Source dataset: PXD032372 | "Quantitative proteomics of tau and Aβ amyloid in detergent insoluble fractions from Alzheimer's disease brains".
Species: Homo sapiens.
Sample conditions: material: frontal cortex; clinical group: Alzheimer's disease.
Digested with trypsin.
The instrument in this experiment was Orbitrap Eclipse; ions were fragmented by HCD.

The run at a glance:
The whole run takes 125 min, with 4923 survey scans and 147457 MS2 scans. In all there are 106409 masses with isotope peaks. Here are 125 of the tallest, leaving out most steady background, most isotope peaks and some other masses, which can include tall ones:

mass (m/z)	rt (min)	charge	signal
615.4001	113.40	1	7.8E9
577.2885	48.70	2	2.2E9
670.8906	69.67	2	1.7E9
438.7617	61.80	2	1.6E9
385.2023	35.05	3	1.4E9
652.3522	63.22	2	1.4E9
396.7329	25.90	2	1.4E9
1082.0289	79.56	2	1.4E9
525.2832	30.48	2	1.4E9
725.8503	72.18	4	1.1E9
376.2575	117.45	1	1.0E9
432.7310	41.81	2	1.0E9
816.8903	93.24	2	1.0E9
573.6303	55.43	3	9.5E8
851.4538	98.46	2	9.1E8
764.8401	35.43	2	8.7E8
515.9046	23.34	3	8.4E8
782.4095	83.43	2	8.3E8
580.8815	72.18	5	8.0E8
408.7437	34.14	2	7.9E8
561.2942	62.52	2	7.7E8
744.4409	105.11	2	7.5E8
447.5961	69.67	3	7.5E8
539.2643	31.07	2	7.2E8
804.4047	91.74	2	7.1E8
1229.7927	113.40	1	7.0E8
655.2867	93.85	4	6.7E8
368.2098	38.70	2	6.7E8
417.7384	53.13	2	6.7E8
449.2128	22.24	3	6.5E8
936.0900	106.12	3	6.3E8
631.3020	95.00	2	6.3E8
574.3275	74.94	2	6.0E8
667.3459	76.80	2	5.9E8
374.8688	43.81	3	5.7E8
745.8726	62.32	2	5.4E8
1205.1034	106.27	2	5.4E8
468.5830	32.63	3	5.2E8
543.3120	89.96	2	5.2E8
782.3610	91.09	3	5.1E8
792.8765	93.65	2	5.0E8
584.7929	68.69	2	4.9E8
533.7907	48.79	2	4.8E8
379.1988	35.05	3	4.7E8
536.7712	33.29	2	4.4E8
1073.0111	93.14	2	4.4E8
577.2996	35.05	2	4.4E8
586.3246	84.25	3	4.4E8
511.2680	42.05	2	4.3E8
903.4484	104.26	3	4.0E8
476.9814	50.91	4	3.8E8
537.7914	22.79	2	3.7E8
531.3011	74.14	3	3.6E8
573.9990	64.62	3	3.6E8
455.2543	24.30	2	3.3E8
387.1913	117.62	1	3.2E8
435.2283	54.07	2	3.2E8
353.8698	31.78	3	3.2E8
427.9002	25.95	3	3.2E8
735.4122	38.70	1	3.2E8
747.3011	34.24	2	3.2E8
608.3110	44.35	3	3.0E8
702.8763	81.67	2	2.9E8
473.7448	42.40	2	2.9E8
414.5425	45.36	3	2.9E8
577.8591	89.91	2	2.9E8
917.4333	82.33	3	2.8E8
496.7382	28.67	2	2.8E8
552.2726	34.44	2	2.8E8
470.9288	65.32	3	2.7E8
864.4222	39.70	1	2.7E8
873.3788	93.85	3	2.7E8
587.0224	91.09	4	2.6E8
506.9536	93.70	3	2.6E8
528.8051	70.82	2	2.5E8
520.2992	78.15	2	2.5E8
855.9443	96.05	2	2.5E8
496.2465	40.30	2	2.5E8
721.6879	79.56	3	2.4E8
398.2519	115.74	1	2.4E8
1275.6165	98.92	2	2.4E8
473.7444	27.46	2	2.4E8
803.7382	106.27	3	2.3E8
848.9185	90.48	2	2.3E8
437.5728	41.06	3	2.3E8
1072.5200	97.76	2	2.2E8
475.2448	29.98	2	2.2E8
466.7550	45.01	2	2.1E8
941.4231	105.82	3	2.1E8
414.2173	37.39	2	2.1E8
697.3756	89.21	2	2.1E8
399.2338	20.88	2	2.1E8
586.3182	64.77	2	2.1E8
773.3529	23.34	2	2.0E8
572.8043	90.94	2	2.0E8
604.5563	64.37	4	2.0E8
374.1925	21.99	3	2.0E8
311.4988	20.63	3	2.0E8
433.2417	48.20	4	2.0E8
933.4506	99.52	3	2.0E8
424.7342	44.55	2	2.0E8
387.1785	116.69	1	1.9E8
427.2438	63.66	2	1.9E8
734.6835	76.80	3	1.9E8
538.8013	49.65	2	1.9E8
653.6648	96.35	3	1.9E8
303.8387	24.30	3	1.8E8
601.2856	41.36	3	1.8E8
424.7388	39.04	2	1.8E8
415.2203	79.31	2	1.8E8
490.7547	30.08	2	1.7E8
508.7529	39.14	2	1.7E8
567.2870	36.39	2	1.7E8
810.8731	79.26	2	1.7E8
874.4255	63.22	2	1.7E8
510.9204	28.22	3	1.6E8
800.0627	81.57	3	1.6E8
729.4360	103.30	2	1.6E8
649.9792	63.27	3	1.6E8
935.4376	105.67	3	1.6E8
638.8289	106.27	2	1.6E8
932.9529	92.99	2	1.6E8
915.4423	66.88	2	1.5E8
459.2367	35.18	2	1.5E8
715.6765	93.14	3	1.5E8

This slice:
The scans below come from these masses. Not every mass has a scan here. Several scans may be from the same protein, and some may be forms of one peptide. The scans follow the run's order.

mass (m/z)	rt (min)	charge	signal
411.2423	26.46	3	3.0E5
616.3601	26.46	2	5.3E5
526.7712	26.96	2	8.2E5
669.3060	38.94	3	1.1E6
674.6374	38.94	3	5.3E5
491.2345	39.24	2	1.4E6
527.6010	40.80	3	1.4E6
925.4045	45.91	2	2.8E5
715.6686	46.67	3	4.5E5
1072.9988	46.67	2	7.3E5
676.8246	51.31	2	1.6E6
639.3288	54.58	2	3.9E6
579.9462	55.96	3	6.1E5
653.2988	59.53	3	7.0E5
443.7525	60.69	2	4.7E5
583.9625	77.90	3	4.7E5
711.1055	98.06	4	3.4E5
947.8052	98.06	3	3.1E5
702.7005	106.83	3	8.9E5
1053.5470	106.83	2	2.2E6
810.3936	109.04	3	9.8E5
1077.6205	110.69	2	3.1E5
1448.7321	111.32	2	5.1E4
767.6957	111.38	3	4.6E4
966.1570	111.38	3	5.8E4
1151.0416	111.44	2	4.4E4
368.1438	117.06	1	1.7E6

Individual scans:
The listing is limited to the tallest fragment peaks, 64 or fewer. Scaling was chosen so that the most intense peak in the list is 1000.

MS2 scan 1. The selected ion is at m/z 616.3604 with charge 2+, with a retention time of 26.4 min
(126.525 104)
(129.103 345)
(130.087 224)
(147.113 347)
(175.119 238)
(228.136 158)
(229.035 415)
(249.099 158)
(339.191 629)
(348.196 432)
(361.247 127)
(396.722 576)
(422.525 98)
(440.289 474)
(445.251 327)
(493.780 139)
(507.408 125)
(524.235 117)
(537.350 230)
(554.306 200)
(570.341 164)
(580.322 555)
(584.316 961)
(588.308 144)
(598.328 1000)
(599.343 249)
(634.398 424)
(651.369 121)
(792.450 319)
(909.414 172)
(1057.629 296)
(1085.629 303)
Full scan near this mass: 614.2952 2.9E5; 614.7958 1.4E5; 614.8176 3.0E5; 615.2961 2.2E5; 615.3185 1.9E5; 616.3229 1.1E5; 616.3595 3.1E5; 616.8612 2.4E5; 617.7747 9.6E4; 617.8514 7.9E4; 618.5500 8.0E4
Explained peaks:
mz,ion
147.113,y1
440.289,y4
537.350,y5
634.398,y6
598.328,b6
348.196,b7(2+)
792.450,b8
396.722,b8(2+)
445.251,b9(2+)
493.780,b10(2+)
1085.629,b11
129.103,y1-H2O
130.087,y1-NH3
1057.629,y11-H2O
580.322,b6-H2O
339.191,b7-H2O(2+)
570.341,a6
Potential peptides:
- RAAPTTPPPPVK | 99%
Protein: NCK-interacting protein with SH3 domain (NCKIPSD, Q9NZQ3)

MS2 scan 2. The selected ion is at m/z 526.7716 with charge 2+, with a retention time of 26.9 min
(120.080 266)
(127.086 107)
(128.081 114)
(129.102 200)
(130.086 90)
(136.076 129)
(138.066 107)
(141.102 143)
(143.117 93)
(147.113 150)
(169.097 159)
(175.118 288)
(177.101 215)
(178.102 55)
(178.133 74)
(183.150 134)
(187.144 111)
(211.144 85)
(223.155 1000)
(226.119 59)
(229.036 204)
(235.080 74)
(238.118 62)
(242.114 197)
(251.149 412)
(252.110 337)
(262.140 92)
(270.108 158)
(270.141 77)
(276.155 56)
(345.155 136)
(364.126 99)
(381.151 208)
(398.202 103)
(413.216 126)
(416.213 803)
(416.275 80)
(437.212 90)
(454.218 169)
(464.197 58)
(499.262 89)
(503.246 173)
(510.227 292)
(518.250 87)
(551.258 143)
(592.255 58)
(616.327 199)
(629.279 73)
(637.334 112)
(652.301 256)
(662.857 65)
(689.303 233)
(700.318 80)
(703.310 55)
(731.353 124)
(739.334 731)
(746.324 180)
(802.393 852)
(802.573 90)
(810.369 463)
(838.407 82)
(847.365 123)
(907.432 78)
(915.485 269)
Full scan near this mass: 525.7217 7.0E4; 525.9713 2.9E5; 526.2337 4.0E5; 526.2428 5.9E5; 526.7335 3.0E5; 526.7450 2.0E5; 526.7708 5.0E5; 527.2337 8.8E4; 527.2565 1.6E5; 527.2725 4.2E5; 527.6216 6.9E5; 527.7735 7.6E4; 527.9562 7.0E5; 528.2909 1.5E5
Explained peaks:
mz,ion
147.113,y1
262.140,y2
416.213,y4
503.246,y5
616.327,y6
731.353,y7
802.393,y8
915.485,y9
251.149,b2
437.212,b4
637.334,b6
129.102,y1-H2O
130.086,y1-NH3
398.202,y4-H2O
223.155,a2
518.250,precursor-NH3(2+)
270.108,internal-PGD
Potential peptides:
- HIADLSPGDK | 99%
Protein: NCK-interacting protein with SH3 domain (NCKIPSD, Q9NZQ3)
Another precursor seems to contribute: SGPASTFNDR (2+), giving y1 175.118, b3 242.114, y4 551.258, y5 652.301, y6 739.334, y7 810.369

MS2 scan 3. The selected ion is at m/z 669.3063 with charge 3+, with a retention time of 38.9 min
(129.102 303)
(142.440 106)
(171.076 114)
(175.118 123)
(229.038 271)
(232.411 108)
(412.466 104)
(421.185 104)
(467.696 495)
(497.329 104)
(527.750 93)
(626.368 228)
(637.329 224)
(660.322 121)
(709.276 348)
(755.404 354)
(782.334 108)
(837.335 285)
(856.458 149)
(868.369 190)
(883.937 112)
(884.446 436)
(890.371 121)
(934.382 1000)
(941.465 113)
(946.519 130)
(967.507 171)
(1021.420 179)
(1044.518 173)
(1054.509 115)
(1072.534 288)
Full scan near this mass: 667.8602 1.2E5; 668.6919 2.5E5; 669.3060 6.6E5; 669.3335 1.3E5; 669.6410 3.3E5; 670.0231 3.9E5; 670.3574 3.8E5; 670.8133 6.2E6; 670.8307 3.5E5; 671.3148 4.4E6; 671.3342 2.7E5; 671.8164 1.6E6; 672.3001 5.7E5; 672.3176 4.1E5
Explained peaks:
mz,ion
175.118,y1
421.185,y3
709.276,y5
837.335,y6
934.382,y7
467.696,y7(2+)
1021.420,y8
497.329,b4
626.368,b5
755.404,b6
884.446,b7
1072.534,b9
1054.509,b9-H2O
856.458,a7
Potential peptides:
- RILNEEETSPQC(+57.02)QMDR | 99%
Protein: NCK-interacting protein with SH3 domain (NCKIPSD, Q9NZQ3)

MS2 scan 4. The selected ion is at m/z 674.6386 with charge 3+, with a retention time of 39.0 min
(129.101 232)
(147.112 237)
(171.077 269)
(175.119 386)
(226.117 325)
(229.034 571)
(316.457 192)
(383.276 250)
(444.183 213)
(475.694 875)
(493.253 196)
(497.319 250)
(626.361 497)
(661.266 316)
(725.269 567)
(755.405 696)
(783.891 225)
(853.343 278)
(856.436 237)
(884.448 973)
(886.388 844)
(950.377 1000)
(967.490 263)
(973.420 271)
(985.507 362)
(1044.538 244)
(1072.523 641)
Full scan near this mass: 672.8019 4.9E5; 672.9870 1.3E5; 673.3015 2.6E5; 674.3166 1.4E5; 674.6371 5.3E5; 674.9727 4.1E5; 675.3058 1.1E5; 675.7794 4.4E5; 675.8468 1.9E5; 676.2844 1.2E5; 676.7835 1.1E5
Against scan 3, the neutral mass is about 16.00 Da heavier. Recurring here: that scan's b4, b5, b6, b7, b9 and y1. Moved by the same mass, divided by the ion's charge: that scan's y5 to 725.269, y7 to 950.377, y7(2+) to 475.694.
Explained peaks:
mz,ion
175.119,y1
725.269,y5
950.377,y7
475.694,y7(2+)
383.276,b3
497.319,b4
626.361,b5
755.405,b6
884.448,b7
493.253,b8(2+)
1072.523,b9
886.388,y7-CH4SO
973.420,y8-CH4SO
967.490,b8-H2O
226.117,internal-PQ
Potential peptides:
- RILNEEETSPQC(+57.02)QM(+15.99)DR | 99%
Protein: NCK-interacting protein with SH3 domain (NCKIPSD, Q9NZQ3)

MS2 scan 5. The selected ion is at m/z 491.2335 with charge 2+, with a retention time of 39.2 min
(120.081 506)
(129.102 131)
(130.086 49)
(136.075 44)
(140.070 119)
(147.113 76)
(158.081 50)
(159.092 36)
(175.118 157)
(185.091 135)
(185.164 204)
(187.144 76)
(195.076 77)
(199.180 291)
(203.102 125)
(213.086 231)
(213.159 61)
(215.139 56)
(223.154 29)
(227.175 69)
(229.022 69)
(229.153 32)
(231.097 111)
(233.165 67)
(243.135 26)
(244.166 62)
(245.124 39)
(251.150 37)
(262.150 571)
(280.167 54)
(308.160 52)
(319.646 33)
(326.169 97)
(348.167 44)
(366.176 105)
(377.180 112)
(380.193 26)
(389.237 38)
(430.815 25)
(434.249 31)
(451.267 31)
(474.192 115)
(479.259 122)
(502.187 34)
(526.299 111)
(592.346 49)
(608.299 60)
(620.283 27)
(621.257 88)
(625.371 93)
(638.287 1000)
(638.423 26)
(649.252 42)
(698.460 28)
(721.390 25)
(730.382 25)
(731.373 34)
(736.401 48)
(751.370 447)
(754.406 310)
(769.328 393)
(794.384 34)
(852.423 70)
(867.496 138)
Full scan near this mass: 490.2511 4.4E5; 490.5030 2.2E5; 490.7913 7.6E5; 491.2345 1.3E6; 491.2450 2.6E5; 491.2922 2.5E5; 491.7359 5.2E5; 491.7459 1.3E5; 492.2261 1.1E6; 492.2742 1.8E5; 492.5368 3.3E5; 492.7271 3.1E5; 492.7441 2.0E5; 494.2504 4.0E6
Explained peaks:
mz,ion
175.118,y1
262.150,y2
377.180,y3
638.287,y5
319.646,y5(2+)
751.370,y6
852.423,y7
231.097,b2
245.124,y2-NH3
474.192,y4-NH3
620.283,y5-H2O
621.257,y5-NH3
213.086,b2-H2O
326.169,b3-H2O
203.102,a2
187.144,internal-TL-CO
215.139,internal-TL
120.081,immonium F
Potential peptides:
- ETLFNDSR | 99%
Protein: GRIP1-associated protein 1 (GRIPAP1, Q4V328)
Another precursor seems to contribute: IIEVHIEK (2+), giving y1 147.113, b2 227.175, y3 389.237, y4 526.299, b5 592.346, y6 754.406, y7 867.496

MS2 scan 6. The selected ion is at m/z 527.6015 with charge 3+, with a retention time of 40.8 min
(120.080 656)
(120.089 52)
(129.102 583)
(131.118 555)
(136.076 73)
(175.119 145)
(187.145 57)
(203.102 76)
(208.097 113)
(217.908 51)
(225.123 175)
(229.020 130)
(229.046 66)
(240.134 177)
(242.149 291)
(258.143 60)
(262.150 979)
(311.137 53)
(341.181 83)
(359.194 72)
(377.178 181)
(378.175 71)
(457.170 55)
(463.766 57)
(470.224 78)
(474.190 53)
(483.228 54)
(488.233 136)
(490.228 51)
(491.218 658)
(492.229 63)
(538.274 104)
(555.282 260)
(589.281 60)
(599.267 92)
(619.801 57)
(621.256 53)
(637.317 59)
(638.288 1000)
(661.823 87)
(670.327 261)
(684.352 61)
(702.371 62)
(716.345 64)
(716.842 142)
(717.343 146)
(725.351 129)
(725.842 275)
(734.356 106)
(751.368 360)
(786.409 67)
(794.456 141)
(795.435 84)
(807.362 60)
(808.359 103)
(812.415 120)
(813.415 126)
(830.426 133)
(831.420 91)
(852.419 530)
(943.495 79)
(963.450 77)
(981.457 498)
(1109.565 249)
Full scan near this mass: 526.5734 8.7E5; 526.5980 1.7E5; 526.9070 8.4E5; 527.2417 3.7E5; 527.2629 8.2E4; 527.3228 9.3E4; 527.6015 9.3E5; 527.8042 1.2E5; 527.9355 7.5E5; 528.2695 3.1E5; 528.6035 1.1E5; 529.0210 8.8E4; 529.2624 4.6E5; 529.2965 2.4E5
Relative to scan 5, this peptide measures about 599.33 Da heavier. The peaks in common include scan 5's y1, y2, y3, y5, y6 and y7. Shifted by that mass: that scan's b2 to 830.426 (b7 here).
Explained peaks:
mz,ion
175.119,y1
262.150,y2
377.178,y3
491.218,y4
638.288,y5
751.368,y6
852.419,y7
981.457,y8
1109.565,y9
555.282,y9(2+)
619.801,y10(2+)
670.327,y11(2+)
734.356,y12(2+)
242.149,b2
830.426,b7
943.495,b8
474.190,y4-NH3
621.256,y5-NH3
311.137,y5-NH3(2+)
963.450,y8-H2O
661.823,y11-NH3(2+)
725.351,y12-H2O(2+)
725.842,y12-NH3(2+)
225.123,b2-NH3
812.415,b7-H2O
240.134,internal-EK-H2O
258.143,internal-EK
341.181,internal-TEK-H2O
359.194,internal-TEK
488.233,internal-TEKE
490.228,internal-LFND
120.080,immonium F
Potential peptides:
- LQTEKETLFNDSR | 99%
Protein: GRIP1-associated protein 1 (GRIPAP1, Q4V328)

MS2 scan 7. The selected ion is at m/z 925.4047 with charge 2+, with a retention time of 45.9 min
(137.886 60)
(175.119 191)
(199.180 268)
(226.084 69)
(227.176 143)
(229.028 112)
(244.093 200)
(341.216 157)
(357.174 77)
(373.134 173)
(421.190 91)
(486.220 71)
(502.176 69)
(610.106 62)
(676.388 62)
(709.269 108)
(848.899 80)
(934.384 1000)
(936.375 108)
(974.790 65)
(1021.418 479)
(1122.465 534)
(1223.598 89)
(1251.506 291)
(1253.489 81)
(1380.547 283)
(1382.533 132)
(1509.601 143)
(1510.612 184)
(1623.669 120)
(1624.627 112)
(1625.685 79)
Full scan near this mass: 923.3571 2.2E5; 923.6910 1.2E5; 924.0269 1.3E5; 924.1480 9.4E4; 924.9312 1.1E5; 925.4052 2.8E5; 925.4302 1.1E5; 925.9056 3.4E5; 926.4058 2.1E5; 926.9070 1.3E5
Relative to scan 3, this peptide measures about 156.10 Da lighter. Shared peaks include that scan's y1, y3, y5, y7 and y8.
Explained peaks:
mz,ion
175.119,y1
421.190,y3
709.269,y5
934.384,y7
1021.418,y8
1122.465,y9
1251.506,y10
1380.547,y11
1509.601,y12
227.176,b2
341.216,b3
199.180,a2
226.084,internal-NE-H2O
244.093,internal-NE
357.174,internal-LNE
373.134,internal-NEE
486.220,internal-LNEE
502.176,internal-NEEE
1510.612,y12+i
Potential peptides:
- ILNEEETSPQC(+57.02)QMDR | 99%
Protein: NCK-interacting protein with SH3 domain (NCKIPSD, Q9NZQ3)

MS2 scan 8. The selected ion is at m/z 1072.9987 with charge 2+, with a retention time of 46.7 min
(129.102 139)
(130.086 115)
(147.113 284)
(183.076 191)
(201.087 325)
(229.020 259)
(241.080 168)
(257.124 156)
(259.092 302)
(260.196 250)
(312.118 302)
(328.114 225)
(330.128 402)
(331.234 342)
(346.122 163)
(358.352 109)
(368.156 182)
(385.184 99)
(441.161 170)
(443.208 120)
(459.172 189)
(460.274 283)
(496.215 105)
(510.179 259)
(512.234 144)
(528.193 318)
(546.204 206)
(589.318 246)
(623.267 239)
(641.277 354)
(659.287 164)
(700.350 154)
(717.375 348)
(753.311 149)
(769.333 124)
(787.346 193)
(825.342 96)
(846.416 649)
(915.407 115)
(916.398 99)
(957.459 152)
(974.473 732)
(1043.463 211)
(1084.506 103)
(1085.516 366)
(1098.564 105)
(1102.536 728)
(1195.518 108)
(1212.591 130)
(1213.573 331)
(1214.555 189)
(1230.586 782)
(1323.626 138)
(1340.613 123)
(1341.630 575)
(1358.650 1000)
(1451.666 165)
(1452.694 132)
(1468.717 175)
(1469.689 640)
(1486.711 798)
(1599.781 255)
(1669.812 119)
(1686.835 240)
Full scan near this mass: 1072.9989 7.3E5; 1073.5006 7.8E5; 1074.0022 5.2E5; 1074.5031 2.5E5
Explained peaks:
mz,ion
147.113,y1
260.196,y2
331.234,y3
460.274,y4
589.318,y5
717.375,y6
846.416,y7
974.473,y8
1102.536,y9
1230.586,y10
1358.650,y11
1486.711,y12
1599.781,y13
1686.835,y14
201.087,b2
330.128,b3
459.172,b4
546.204,b5
659.287,b6
787.346,b7
915.407,b8
1043.463,b9
129.102,y1-H2O
130.086,y1-NH3
700.350,y6-NH3
957.459,y8-NH3
1085.516,y9-NH3
1212.591,y10-H2O
1213.573,y10-NH3
1341.630,y11-NH3
1468.717,y12-H2O
1469.689,y12-NH3
1669.812,y14-NH3
183.076,b2-H2O
312.118,b3-H2O
441.161,b4-H2O
528.193,b5-H2O
641.277,b6-H2O
769.333,b7-H2O
241.080,internal-EE-H2O
257.124,internal-QQ
259.092,internal-EE
328.114,internal-EES-H2O
346.122,internal-EES
385.184,internal-QQQ
Potential peptides:
- EAEESLQQQQQEQEEALK | 99%
Protein: GRIP1-associated protein 1 (GRIPAP1, Q4V328)

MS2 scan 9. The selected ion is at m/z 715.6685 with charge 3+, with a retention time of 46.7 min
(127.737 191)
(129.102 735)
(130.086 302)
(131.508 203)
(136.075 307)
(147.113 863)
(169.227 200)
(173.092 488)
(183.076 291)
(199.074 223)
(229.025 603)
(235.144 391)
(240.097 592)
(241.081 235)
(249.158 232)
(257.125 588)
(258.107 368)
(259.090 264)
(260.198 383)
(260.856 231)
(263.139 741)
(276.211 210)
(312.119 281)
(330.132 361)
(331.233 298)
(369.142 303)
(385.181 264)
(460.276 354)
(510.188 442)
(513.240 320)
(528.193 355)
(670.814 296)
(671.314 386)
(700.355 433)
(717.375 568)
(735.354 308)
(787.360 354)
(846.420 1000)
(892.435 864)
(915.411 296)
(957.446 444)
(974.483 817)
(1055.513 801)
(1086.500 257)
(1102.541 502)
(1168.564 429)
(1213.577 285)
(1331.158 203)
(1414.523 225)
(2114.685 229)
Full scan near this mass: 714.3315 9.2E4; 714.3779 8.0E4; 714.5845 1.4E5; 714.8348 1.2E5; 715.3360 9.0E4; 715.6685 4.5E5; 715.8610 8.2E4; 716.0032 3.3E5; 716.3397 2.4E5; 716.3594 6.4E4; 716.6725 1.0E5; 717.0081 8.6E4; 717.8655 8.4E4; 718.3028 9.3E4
Same neutral mass as scan 8, at another charge and at about the same time. The peaks in common include that scan's y1, y2, y3, y4, y6, y7, y8 and y9.
Explained peaks:
mz,ion
147.113,y1
260.198,y2
331.233,y3
460.276,y4
717.375,y6
846.420,y7
974.483,y8
1102.541,y9
330.132,b3
787.360,b7
915.411,b8
129.102,y1-H2O
130.086,y1-NH3
700.355,y6-NH3
957.446,y8-NH3
1213.577,y10-NH3
671.314,y11-NH3(2+)
735.354,y12-NH3(2+)
183.076,b2-H2O
312.119,b3-H2O
528.193,b5-H2O
173.092,a2
240.097,internal-QE-H2O
257.125,internal-QQ
258.107,internal-QE
513.240,internal-QQQQ
Potential peptides:
- EAEESLQQQQQEQEEALK | 99%
Protein: GRIP1-associated protein 1 (GRIPAP1, Q4V328)

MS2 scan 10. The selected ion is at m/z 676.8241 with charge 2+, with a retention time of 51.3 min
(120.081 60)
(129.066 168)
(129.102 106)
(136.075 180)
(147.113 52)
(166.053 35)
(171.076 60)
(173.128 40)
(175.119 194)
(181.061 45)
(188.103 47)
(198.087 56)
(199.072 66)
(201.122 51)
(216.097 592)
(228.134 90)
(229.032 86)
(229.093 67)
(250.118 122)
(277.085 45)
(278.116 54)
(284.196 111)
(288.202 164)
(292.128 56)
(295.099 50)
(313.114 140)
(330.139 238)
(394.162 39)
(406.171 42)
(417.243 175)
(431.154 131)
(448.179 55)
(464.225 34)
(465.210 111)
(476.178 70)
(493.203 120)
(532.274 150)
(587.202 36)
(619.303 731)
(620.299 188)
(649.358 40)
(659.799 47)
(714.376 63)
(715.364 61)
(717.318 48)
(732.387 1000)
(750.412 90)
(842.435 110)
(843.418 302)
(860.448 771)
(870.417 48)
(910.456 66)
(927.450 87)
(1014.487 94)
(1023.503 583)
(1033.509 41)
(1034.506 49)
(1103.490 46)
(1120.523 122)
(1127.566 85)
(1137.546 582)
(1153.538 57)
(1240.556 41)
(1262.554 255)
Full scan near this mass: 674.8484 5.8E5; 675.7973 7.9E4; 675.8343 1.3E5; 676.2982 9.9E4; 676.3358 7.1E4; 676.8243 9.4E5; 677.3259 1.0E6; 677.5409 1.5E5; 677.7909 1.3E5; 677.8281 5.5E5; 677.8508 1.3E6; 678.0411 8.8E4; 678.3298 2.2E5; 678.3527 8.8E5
Explained peaks:
mz,ion
175.119,y1
288.202,y2
417.243,y3
532.274,y4
619.303,y5
732.387,y6
860.448,y7
1023.503,y8
1137.546,y9
216.097,b2
330.139,b3
493.203,b4
714.376,y6-H2O
715.364,y6-NH3
842.435,y7-H2O
843.418,y7-NH3
1120.523,y9-NH3
198.087,b2-H2O
199.072,b2-NH3
313.114,b3-NH3
476.178,b4-NH3
717.318,b6-NH3
188.103,a2
465.210,a4
173.128,internal-LS-CO
201.122,internal-LS
229.093,internal-NN
292.128,internal-YQ
406.171,internal-NYQ
136.075,immonium Y
Potential peptides:
- TNNYQLSDELR | 99%
Protein: GRIP1-associated protein 1 (GRIPAP1, Q4V328)

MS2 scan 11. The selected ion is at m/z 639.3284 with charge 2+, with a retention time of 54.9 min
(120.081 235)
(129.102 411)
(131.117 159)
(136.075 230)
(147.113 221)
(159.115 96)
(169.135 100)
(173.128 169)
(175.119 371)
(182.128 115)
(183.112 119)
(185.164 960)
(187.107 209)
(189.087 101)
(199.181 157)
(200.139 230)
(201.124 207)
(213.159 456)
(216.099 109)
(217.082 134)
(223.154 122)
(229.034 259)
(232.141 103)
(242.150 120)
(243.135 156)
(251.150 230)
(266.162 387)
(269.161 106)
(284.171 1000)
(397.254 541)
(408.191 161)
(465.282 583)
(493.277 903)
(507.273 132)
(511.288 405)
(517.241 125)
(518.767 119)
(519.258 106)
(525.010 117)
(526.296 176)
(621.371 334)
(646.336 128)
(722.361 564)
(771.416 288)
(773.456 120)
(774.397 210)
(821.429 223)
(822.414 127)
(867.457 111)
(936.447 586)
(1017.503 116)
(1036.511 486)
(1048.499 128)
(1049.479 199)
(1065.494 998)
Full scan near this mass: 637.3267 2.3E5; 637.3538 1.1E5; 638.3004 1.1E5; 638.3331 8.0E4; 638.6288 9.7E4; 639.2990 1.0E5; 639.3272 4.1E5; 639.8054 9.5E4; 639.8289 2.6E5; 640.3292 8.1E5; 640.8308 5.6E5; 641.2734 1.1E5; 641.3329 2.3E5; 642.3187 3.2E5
Explained peaks:
mz,ion
175.119,y1
232.141,y2
507.273,y4
722.361,y6
821.429,y7
936.447,y8
1065.494,y9
213.159,b2
185.164,a2
120.081,immonium F
Potential peptides:
- LVEDVTNFQGR | 99%
Protein: Rho guanine nucleotide exchange factor 28 (ARHGEF28, Q8N1W1)

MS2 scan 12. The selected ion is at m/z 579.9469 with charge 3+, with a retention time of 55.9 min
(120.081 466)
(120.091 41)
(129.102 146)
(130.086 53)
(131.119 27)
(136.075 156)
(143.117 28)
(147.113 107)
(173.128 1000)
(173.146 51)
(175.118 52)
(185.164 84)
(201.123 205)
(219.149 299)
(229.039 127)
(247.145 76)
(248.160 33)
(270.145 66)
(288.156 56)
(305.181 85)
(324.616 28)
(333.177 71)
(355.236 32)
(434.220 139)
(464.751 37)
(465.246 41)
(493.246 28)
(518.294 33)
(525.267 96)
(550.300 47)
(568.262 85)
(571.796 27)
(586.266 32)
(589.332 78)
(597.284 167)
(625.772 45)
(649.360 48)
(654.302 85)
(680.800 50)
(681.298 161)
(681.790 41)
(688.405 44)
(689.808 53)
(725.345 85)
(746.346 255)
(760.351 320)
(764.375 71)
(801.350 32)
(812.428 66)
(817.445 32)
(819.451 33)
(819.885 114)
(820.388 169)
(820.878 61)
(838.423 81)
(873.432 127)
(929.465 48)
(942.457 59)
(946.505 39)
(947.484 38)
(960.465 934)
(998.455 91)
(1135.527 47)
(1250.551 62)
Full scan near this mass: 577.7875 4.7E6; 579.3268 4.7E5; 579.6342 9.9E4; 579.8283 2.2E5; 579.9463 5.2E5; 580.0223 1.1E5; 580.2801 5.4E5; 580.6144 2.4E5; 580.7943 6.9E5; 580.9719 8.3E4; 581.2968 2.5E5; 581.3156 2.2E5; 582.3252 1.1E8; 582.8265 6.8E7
Explained peaks:
mz,ion
147.113,y1
248.160,y2
305.181,y3
525.267,y5
654.302,y6
725.345,y7
838.423,y8
998.455,y9
1135.527,y10
568.262,y10(2+)
1250.551,y11
625.772,y11(2+)
689.808,y12(2+)
746.346,y13(2+)
819.885,y14(2+)
247.145,b2
129.102,y1-H2O
130.086,y1-NH3
288.156,y3-NH3
680.800,y12-H2O(2+)
681.298,y12-NH3(2+)
219.149,a2
120.081,immonium F
136.075,immonium Y
820.388,y14(2+)+i
Potential peptides:
- VFLQDHC(+57.02)LAEGYGTK | 99%
Protein: NF-kappa-B-repressing factor (NKRF, O15226)

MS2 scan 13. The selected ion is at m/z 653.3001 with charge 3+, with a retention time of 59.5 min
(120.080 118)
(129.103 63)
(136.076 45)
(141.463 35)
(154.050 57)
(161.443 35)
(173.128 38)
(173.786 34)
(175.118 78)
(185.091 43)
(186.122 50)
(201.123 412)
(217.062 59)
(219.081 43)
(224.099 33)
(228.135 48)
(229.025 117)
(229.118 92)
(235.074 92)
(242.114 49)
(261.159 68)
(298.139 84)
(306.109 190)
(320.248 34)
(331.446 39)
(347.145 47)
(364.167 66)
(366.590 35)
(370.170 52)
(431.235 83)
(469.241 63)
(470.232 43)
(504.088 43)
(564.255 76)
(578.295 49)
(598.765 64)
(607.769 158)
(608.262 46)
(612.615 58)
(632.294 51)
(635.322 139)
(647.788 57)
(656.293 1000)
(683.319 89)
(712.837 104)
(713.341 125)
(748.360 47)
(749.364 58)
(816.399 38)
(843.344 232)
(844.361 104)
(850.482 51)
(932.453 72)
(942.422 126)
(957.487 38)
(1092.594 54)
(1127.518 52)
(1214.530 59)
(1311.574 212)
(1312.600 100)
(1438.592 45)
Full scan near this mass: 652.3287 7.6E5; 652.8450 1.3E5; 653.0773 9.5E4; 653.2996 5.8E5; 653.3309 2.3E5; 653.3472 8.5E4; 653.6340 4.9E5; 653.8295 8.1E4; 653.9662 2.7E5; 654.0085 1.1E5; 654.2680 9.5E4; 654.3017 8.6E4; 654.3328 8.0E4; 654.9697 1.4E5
Explained peaks:
mz,ion
175.118,y1
431.235,y3
683.319,y5
843.344,y6
942.422,y7
1127.518,y9
564.255,y9(2+)
1214.530,y10
607.769,y10(2+)
1311.574,y11
656.293,y11(2+)
712.837,y12(2+)
748.360,y13(2+)
229.118,b2
598.765,y10-H2O(2+)
647.788,y11-NH3(2+)
298.139,b3-H2O
201.123,a2
185.091,internal-PS
217.062,internal-SM(+15.99)-H2O
219.081,internal-M(+15.99)A
228.135,internal-QV
235.074,internal-SM(+15.99)
242.114,internal-PSG
306.109,internal-SM(+15.99)A
370.170,internal-PSGQ
469.241,internal-PSGQV
713.341,y12(2+)+i
Potential peptides:
- DLSM(+15.99)ALPSGQVC(+57.02)HDQQR | 99%
Protein: NCK-interacting protein with SH3 domain (NCKIPSD, Q9NZQ3)

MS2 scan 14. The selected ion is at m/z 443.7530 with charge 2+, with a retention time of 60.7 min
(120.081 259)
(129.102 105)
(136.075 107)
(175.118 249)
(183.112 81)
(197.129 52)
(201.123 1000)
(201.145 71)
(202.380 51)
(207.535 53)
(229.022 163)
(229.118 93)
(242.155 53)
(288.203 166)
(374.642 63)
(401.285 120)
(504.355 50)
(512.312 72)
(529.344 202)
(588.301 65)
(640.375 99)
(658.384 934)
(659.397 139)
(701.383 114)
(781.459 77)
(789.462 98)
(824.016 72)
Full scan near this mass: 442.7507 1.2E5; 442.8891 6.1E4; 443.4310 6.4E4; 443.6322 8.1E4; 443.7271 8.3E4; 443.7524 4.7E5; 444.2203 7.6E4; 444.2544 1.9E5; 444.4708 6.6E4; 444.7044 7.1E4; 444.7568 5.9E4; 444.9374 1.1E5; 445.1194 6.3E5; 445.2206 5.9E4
Explained peaks:
mz,ion
175.118,y1
288.203,y2
401.285,y3
529.344,y4
658.384,y5
229.118,b2
512.312,y4-NH3
640.375,y5-H2O
201.123,a2
Potential peptides:
- DIEQIIR | 90%
Protein: NF-kappa-B-repressing factor (NKRF, O15226)

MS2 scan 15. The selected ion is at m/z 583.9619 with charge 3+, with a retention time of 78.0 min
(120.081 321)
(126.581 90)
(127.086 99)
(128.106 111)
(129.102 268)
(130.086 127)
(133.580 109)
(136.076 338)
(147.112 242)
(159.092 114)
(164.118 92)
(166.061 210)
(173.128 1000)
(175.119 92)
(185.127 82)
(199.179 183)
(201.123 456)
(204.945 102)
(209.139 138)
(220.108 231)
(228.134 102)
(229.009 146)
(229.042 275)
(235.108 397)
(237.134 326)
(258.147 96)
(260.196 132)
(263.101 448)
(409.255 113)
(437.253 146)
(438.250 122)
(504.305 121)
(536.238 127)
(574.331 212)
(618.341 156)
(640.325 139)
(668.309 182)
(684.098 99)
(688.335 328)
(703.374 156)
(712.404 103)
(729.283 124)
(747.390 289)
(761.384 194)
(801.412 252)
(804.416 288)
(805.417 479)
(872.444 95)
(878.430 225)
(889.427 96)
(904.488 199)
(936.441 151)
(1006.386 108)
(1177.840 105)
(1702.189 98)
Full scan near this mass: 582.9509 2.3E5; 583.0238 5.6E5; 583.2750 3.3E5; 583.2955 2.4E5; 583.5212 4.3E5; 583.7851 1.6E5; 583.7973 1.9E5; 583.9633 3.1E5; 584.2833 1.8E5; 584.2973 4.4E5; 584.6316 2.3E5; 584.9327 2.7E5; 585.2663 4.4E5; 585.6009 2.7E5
Explained peaks:
mz,ion
147.112,y1
618.341,y5
747.390,y6
878.430,y7
688.335,b6
801.412,b7
872.444,b8
129.102,y1-H2O
130.086,y1-NH3
258.147,y2-H2O
Potential peptides:
- KAMLDELAMETLQEK | 90%
Protein: GRIP1-associated protein 1 (GRIPAP1, Q4V328)

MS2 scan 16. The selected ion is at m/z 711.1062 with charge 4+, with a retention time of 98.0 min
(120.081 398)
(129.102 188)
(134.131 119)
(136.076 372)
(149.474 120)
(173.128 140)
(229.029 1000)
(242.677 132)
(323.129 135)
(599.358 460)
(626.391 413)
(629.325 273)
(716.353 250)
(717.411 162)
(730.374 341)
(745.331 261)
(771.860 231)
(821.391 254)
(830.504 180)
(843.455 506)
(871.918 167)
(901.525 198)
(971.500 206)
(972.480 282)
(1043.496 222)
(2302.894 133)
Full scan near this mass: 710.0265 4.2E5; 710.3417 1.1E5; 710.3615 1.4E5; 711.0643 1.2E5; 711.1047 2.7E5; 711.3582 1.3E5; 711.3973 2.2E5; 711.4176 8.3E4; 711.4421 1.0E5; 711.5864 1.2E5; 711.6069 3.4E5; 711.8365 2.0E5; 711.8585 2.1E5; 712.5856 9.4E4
Explained peaks:
mz,ion
745.331,y7
1043.496,y10
771.860,y14(2+)
821.391,y15(2+)
871.918,y16(2+)
629.325,b5
730.374,b6
843.455,b7
971.500,b8
129.102,y1-H2O
Potential peptides:
- TRELETLQQTVEELQAQVHSMDGAK | 90%
Protein: GRIP1-associated protein 1 (GRIPAP1, Q4V328)

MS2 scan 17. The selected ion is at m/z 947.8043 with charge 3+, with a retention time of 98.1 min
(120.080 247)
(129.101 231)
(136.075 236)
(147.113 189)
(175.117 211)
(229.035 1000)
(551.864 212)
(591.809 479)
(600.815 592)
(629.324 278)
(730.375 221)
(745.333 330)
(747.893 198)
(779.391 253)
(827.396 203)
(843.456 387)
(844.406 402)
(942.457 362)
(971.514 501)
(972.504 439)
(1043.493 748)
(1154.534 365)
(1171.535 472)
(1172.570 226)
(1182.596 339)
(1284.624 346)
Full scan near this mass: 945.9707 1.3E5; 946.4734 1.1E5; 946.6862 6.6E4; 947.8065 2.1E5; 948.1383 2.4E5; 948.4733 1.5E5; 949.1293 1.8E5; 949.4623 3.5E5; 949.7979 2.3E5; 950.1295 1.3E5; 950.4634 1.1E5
The same neutral mass as scan 16, at another charge and at about the same time. The peaks in common include that scan's b5, b6, b7, b8, y7 and y10.
Explained peaks:
mz,ion
147.113,y1
745.333,y7
844.406,y8
1043.493,y10
1284.624,y12
629.324,b5
730.375,b6
843.456,b7
971.514,b8
600.815,b10(2+)
779.391,b13(2+)
129.101,y1-H2O
1154.534,y11-NH3
1182.596,b10-H2O
591.809,b10-H2O(2+)
Potential peptides:
- TRELETLQQTVEELQAQVHSMDGAK | 90%
Protein: GRIP1-associated protein 1 (GRIPAP1, Q4V328)

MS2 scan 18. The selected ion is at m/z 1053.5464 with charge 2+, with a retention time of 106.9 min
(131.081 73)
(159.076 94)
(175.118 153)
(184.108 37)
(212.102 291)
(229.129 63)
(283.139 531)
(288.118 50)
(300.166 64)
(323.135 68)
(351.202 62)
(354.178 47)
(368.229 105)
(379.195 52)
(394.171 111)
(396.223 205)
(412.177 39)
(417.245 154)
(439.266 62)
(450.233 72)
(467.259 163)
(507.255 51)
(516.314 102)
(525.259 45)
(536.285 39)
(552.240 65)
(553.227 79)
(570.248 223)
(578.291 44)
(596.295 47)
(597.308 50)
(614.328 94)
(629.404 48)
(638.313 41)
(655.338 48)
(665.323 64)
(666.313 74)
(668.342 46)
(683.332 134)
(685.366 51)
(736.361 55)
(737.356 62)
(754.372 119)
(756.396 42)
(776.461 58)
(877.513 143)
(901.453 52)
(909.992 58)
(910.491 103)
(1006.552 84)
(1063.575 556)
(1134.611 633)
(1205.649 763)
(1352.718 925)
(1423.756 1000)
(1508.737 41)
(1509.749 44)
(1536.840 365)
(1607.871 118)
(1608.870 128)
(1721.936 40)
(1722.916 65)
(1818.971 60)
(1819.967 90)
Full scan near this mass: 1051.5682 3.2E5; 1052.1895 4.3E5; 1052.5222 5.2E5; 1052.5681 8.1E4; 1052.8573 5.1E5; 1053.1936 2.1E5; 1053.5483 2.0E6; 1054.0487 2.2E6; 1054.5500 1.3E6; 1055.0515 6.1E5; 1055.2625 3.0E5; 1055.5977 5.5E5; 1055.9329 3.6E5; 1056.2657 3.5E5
Explained peaks:
mz,ion
175.118,y1
417.245,y3
516.314,y4
776.461,y6
877.513,y7
1006.552,y8
1063.575,y9
1134.611,y10
1205.649,y11
1352.718,y12
1423.756,y13
1536.840,y14
1607.871,y15
1818.971,y17
909.992,y17(2+)
159.076,b2
288.118,b3
570.248,b6
683.332,b7
754.372,b8
668.342,y12-NH3(2+)
552.240,b6-H2O
553.227,b6-NH3
665.323,b7-H2O
666.313,b7-NH3
736.361,b8-H2O
131.081,a2
655.338,a7
184.108,internal-PN-CO
212.102,internal-PN
283.139,internal-PNA
396.223,internal-PNAL
467.259,internal-PNALA
614.328,internal-PNALAF
910.491,y17(2+)+i
1608.870,y15+i
1819.967,y17+i
Potential peptides:
- SAEPNALAFAAGETFLVLER | 99%
Protein: NCK-interacting protein with SH3 domain (NCKIPSD, Q9NZQ3)

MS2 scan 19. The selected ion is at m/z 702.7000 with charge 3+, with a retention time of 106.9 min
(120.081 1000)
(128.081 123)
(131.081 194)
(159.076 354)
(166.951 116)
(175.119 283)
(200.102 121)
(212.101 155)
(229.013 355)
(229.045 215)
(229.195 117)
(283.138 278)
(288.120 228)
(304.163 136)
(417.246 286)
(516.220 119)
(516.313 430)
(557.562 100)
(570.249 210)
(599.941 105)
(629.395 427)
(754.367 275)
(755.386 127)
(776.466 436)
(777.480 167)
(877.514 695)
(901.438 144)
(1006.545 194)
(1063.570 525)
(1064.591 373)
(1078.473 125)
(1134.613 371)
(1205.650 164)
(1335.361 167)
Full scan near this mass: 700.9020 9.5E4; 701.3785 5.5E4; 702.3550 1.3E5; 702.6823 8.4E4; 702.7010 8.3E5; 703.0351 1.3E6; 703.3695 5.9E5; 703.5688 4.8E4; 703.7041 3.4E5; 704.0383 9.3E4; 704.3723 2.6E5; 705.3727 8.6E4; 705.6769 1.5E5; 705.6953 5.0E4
The same neutral mass as scan 18, at another charge and at about the same time. Recurring here: scan 18's y3, y4, y6, y7, y8, y9, y10 and y11.
Explained peaks:
mz,ion
175.119,y1
304.163,y2
417.246,y3
516.313,y4
629.395,y5
776.466,y6
877.514,y7
1006.545,y8
1063.570,y9
1134.613,y10
1205.650,y11
159.076,b2
288.120,b3
570.249,b6
754.367,b8
901.438,b9
131.081,a2
200.102,internal-AAG
212.101,internal-PN
283.138,internal-PNA
120.081,immonium F
Potential peptides:
- SAEPNALAFAAGETFLVLER | 99%
Protein: NCK-interacting protein with SH3 domain (NCKIPSD, Q9NZQ3)

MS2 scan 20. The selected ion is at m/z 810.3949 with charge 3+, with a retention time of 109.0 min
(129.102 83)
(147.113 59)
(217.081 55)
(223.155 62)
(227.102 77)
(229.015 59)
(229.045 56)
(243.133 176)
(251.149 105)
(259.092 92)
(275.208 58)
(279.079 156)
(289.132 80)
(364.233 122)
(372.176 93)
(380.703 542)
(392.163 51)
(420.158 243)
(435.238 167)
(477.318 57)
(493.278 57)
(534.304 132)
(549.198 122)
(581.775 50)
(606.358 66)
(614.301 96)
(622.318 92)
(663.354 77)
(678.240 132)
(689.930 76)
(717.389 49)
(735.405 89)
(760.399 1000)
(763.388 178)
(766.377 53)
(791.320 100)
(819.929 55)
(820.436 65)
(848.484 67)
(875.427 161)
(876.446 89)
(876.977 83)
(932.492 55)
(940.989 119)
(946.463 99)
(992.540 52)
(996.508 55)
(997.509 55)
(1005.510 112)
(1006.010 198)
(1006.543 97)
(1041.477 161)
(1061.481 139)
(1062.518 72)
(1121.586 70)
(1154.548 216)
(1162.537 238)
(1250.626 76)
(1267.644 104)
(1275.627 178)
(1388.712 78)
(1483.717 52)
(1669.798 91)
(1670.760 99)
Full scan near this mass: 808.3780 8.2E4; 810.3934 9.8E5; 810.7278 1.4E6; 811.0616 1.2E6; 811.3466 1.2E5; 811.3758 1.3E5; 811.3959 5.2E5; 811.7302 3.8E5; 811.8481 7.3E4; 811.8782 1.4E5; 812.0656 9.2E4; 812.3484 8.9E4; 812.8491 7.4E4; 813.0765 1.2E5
Explained peaks:
mz,ion
147.113,y1
275.208,y2
435.238,y3
534.304,y4
663.354,y5
760.399,y6
380.703,y6(2+)
875.427,y7
946.463,y8
1061.481,y9
1162.537,y10
581.775,y10(2+)
1275.627,y11
1388.712,y12
763.388,y13(2+)
819.929,y14(2+)
940.989,y16(2+)
1005.510,y17(2+)
420.158,b3
549.198,b4
678.240,b5
791.320,b6
1041.477,b8
1154.548,b9
1267.644,b10
1483.717,b12
1669.798,b14
129.102,y1-H2O
932.492,y16-NH3(2+)
996.508,y17-H2O(2+)
279.079,a2
392.163,a3
217.081,internal-TD
223.155,internal-LH-CO
227.102,internal-PE
243.133,internal-LE
251.149,internal-LH
259.092,internal-EE
289.132,internal-C(+57.02)K
364.233,internal-LLH
372.176,internal-LEE
477.318,internal-LLHI
493.278,internal-ELLH
820.436,y14(2+)+i
1006.010,y17(2+)+i
Potential peptides:
- C(+39.99)YLEELLHILTDADPEVC(+57.02)KK | 70%
- anything else | 30%
Protein: NCK-interacting protein with SH3 domain (NCKIPSD, Q9NZQ3), if the peptide is right

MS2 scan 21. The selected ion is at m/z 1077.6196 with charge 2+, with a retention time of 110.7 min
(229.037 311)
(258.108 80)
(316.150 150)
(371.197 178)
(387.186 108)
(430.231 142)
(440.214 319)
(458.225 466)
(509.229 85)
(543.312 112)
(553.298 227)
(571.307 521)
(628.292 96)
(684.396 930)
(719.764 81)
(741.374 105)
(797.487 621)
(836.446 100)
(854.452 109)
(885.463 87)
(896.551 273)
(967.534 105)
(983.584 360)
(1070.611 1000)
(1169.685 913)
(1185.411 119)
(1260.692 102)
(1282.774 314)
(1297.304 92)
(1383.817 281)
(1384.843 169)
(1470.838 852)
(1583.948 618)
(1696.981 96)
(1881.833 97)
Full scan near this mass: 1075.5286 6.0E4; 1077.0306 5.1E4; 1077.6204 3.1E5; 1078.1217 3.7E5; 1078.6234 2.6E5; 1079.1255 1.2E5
Explained peaks:
mz,ion
797.487,y7
896.551,y8
983.584,y9
1070.611,y10
1169.685,y11
1282.774,y12
1383.817,y13
1583.948,y15
316.150,b3
387.186,b4
458.225,b5
571.307,b6
684.396,b7
1470.838,b15
440.214,b5-H2O
553.298,b6-H2O
854.452,b9-H2O
967.534,b10-H2O
430.231,a5
543.312,a6
258.108,internal-DAA
Potential peptides:
- SLDAAIISTLVSSVLPVELAR | 99%
Protein: NCK-interacting protein with SH3 domain (NCKIPSD, Q9NZQ3)

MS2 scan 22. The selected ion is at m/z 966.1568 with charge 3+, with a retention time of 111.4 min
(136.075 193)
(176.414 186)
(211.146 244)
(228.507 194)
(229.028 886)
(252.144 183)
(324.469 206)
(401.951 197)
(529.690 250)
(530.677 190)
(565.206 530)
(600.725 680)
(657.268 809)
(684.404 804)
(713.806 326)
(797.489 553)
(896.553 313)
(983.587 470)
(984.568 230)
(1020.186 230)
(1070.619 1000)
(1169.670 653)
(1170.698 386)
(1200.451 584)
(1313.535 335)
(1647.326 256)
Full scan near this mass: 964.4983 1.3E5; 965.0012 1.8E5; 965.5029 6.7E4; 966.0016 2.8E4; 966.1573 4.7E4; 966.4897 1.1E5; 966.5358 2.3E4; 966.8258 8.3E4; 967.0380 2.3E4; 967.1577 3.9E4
Against scan 21, the neutral mass is about 742.22 Da heavier. Recurring here: that scan's y7, y8, y9 and y10. Moved by the same mass: that scan's b5 to 1200.451 (b11 here), b6 to 1313.535 (b12 here).
Explained peaks:
mz,ion
684.404,y6
797.489,y7
896.553,y8
983.587,y9
1070.619,y10
1200.451,b11
1313.535,b12
211.146,internal-LP
Potential peptides:
- C(+57.02)FGAM(+15.99)C(+57.02)SLDAAIISTLVSSVLPVELAR | 90%
Protein: NCK-interacting protein with SH3 domain (NCKIPSD, Q9NZQ3)

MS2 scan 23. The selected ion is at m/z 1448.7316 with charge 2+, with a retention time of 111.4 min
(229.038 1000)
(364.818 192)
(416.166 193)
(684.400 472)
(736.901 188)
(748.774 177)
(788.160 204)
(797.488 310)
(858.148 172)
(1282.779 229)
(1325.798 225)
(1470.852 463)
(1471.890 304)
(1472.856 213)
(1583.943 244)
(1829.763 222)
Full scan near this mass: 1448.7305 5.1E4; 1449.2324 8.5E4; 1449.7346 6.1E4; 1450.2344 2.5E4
Against scan 21, this peptide measures about 742.22 Da heavier. Recurring here: scan 21's y7, y12 and y15.
Explained peaks:
mz,ion
684.400,y6
797.488,y7
1282.779,y12
1470.852,y14
1583.943,y15
Potential peptides:
- C(+57.02)FGAM(+15.99)C(+57.02)SLDAAIISTLVSSVLPVELAR | 60%
- anything else | 40%
Protein: NCK-interacting protein with SH3 domain (NCKIPSD, Q9NZQ3), if the peptide is right

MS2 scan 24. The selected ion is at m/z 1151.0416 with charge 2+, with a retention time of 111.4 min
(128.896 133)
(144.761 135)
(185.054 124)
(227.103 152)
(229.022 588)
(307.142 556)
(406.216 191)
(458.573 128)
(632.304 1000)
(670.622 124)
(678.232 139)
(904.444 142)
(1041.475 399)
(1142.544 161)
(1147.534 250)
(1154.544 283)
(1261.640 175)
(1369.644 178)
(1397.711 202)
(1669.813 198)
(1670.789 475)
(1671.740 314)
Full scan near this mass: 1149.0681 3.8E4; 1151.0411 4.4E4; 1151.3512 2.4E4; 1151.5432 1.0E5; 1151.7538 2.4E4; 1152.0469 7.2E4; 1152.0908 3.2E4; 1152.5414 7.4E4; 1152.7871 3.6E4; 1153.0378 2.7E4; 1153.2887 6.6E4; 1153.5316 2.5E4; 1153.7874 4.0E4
Explained peaks:
mz,ion
307.142,y2
406.216,y3
632.304,y5
1147.534,y10
678.232,b5
1041.475,b8
1154.544,b9
1142.544,precursor-NH3(2+)
227.103,internal-PE
Potential peptides:
- C(+39.99)YLEELLHILTDADPEVC(+57.02)K | 35%
- anything else | 65%
Protein: NCK-interacting protein with SH3 domain (NCKIPSD, Q9NZQ3), if the peptide is right

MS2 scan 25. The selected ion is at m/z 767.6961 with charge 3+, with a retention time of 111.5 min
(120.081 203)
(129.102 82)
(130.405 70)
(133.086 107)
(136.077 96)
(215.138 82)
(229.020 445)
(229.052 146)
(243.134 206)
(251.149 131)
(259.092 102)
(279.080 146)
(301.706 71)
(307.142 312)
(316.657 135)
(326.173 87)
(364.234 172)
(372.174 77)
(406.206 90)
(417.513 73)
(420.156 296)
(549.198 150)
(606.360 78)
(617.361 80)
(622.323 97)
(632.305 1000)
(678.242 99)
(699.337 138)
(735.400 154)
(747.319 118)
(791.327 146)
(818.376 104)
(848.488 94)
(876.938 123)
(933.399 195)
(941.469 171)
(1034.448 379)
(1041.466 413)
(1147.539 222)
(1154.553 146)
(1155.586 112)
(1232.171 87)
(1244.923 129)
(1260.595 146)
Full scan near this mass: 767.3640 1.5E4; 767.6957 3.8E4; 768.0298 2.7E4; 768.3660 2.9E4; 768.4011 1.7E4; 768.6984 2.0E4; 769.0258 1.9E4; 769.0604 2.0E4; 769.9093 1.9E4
Explained peaks:
mz,ion
307.142,y2
406.206,y3
632.305,y5
316.657,y5(2+)
747.319,y6
818.376,y7
933.399,y8
1034.448,y9
1147.539,y10
1260.595,y11
699.337,y12(2+)
876.938,y15(2+)
941.469,y16(2+)
420.156,b3
549.198,b4
678.242,b5
791.327,b6
1041.466,b8
1154.553,b9
129.102,y1-H2O
279.080,a2
215.138,internal-LT
243.134,internal-LE
251.149,internal-LH
259.092,internal-EE
364.234,internal-LLH
372.174,internal-LEE
136.077,immonium Y
Potential peptides:
- C(+39.99)YLEELLHILTDADPEVC(+57.02)K | 70%
- anything else | 30%
Protein: NCK-interacting protein with SH3 domain (NCKIPSD, Q9NZQ3), if the peptide is right

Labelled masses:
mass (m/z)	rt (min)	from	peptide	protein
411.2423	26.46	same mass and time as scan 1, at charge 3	RAAPTTPPPPVK	NCKIPSD
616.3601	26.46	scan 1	RAAPTTPPPPVK	NCKIPSD
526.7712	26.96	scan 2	HIADLSPGDK	NCKIPSD
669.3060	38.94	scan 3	RILNEEETSPQC(+57.02)QMDR	NCKIPSD
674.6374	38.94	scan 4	RILNEEETSPQC(+57.02)QM(+15.99)DR	NCKIPSD
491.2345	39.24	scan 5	ETLFNDSR	GRIPAP1
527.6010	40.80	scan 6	LQTEKETLFNDSR	GRIPAP1
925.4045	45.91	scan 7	ILNEEETSPQC(+57.02)QMDR	NCKIPSD
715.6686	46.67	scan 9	EAEESLQQQQQEQEEALK	GRIPAP1
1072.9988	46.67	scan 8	EAEESLQQQQQEQEEALK	GRIPAP1
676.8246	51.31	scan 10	TNNYQLSDELR	GRIPAP1
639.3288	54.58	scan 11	LVEDVTNFQGR	ARHGEF28
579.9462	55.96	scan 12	VFLQDHC(+57.02)LAEGYGTK	NKRF
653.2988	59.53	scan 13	DLSM(+15.99)ALPSGQVC(+57.02)HDQQR	NCKIPSD
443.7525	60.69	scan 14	DIEQIIR	NKRF
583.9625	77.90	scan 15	KAMLDELAMETLQEK	GRIPAP1
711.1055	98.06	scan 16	TRELETLQQTVEELQAQVHSMDGAK	GRIPAP1
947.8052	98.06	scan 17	TRELETLQQTVEELQAQVHSMDGAK	GRIPAP1
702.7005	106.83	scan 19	SAEPNALAFAAGETFLVLER	NCKIPSD
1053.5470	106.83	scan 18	SAEPNALAFAAGETFLVLER	NCKIPSD
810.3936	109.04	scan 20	C(+39.99)YLEELLHILTDADPEVC(+57.02)KK (uncertain)	NCKIPSD, if the peptide is right
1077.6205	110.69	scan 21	SLDAAIISTLVSSVLPVELAR	NCKIPSD
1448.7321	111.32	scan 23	C(+57.02)FGAM(+15.99)C(+57.02)SLDAAIISTLVSSVLPVELAR (uncertain)	NCKIPSD, if the peptide is right
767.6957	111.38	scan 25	C(+39.99)YLEELLHILTDADPEVC(+57.02)K (uncertain)	NCKIPSD, if the peptide is right
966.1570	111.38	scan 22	C(+57.02)FGAM(+15.99)C(+57.02)SLDAAIISTLVSSVLPVELAR	NCKIPSD
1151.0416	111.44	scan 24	C(+39.99)YLEELLHILTDADPEVC(+57.02)K (only a guess)	NCKIPSD, if the peptide is right
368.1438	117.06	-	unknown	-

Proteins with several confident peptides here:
- Scans 1, 2, 3, 4, 7, 13, 18, 19, 21 and 22: 8 peptides of NCK-interacting protein with SH3 domain (NCKIPSD, Q9NZQ3). These scans cover residues 10-29, 176-187, 365-381, 463-489, 646-655 and 689-704 of its 722 residues. Scans 20, 23, 24 and 25 may belong here too.
- Scans 5, 6, 8, 9, 10, 15, 16 and 17: 6 peptides of GRIP1-associated protein 1 (GRIPAP1, Q4V328). These scans cover residues 22-32, 245-257, 430-444, 498-522 and 531-548 of its 841 residues.
- Scans 12 and 14: 2 peptides of NF-kappa-B-repressing factor (NKRF, O15226). These scans cover residues 380-394 and 605-611 of its 690 residues.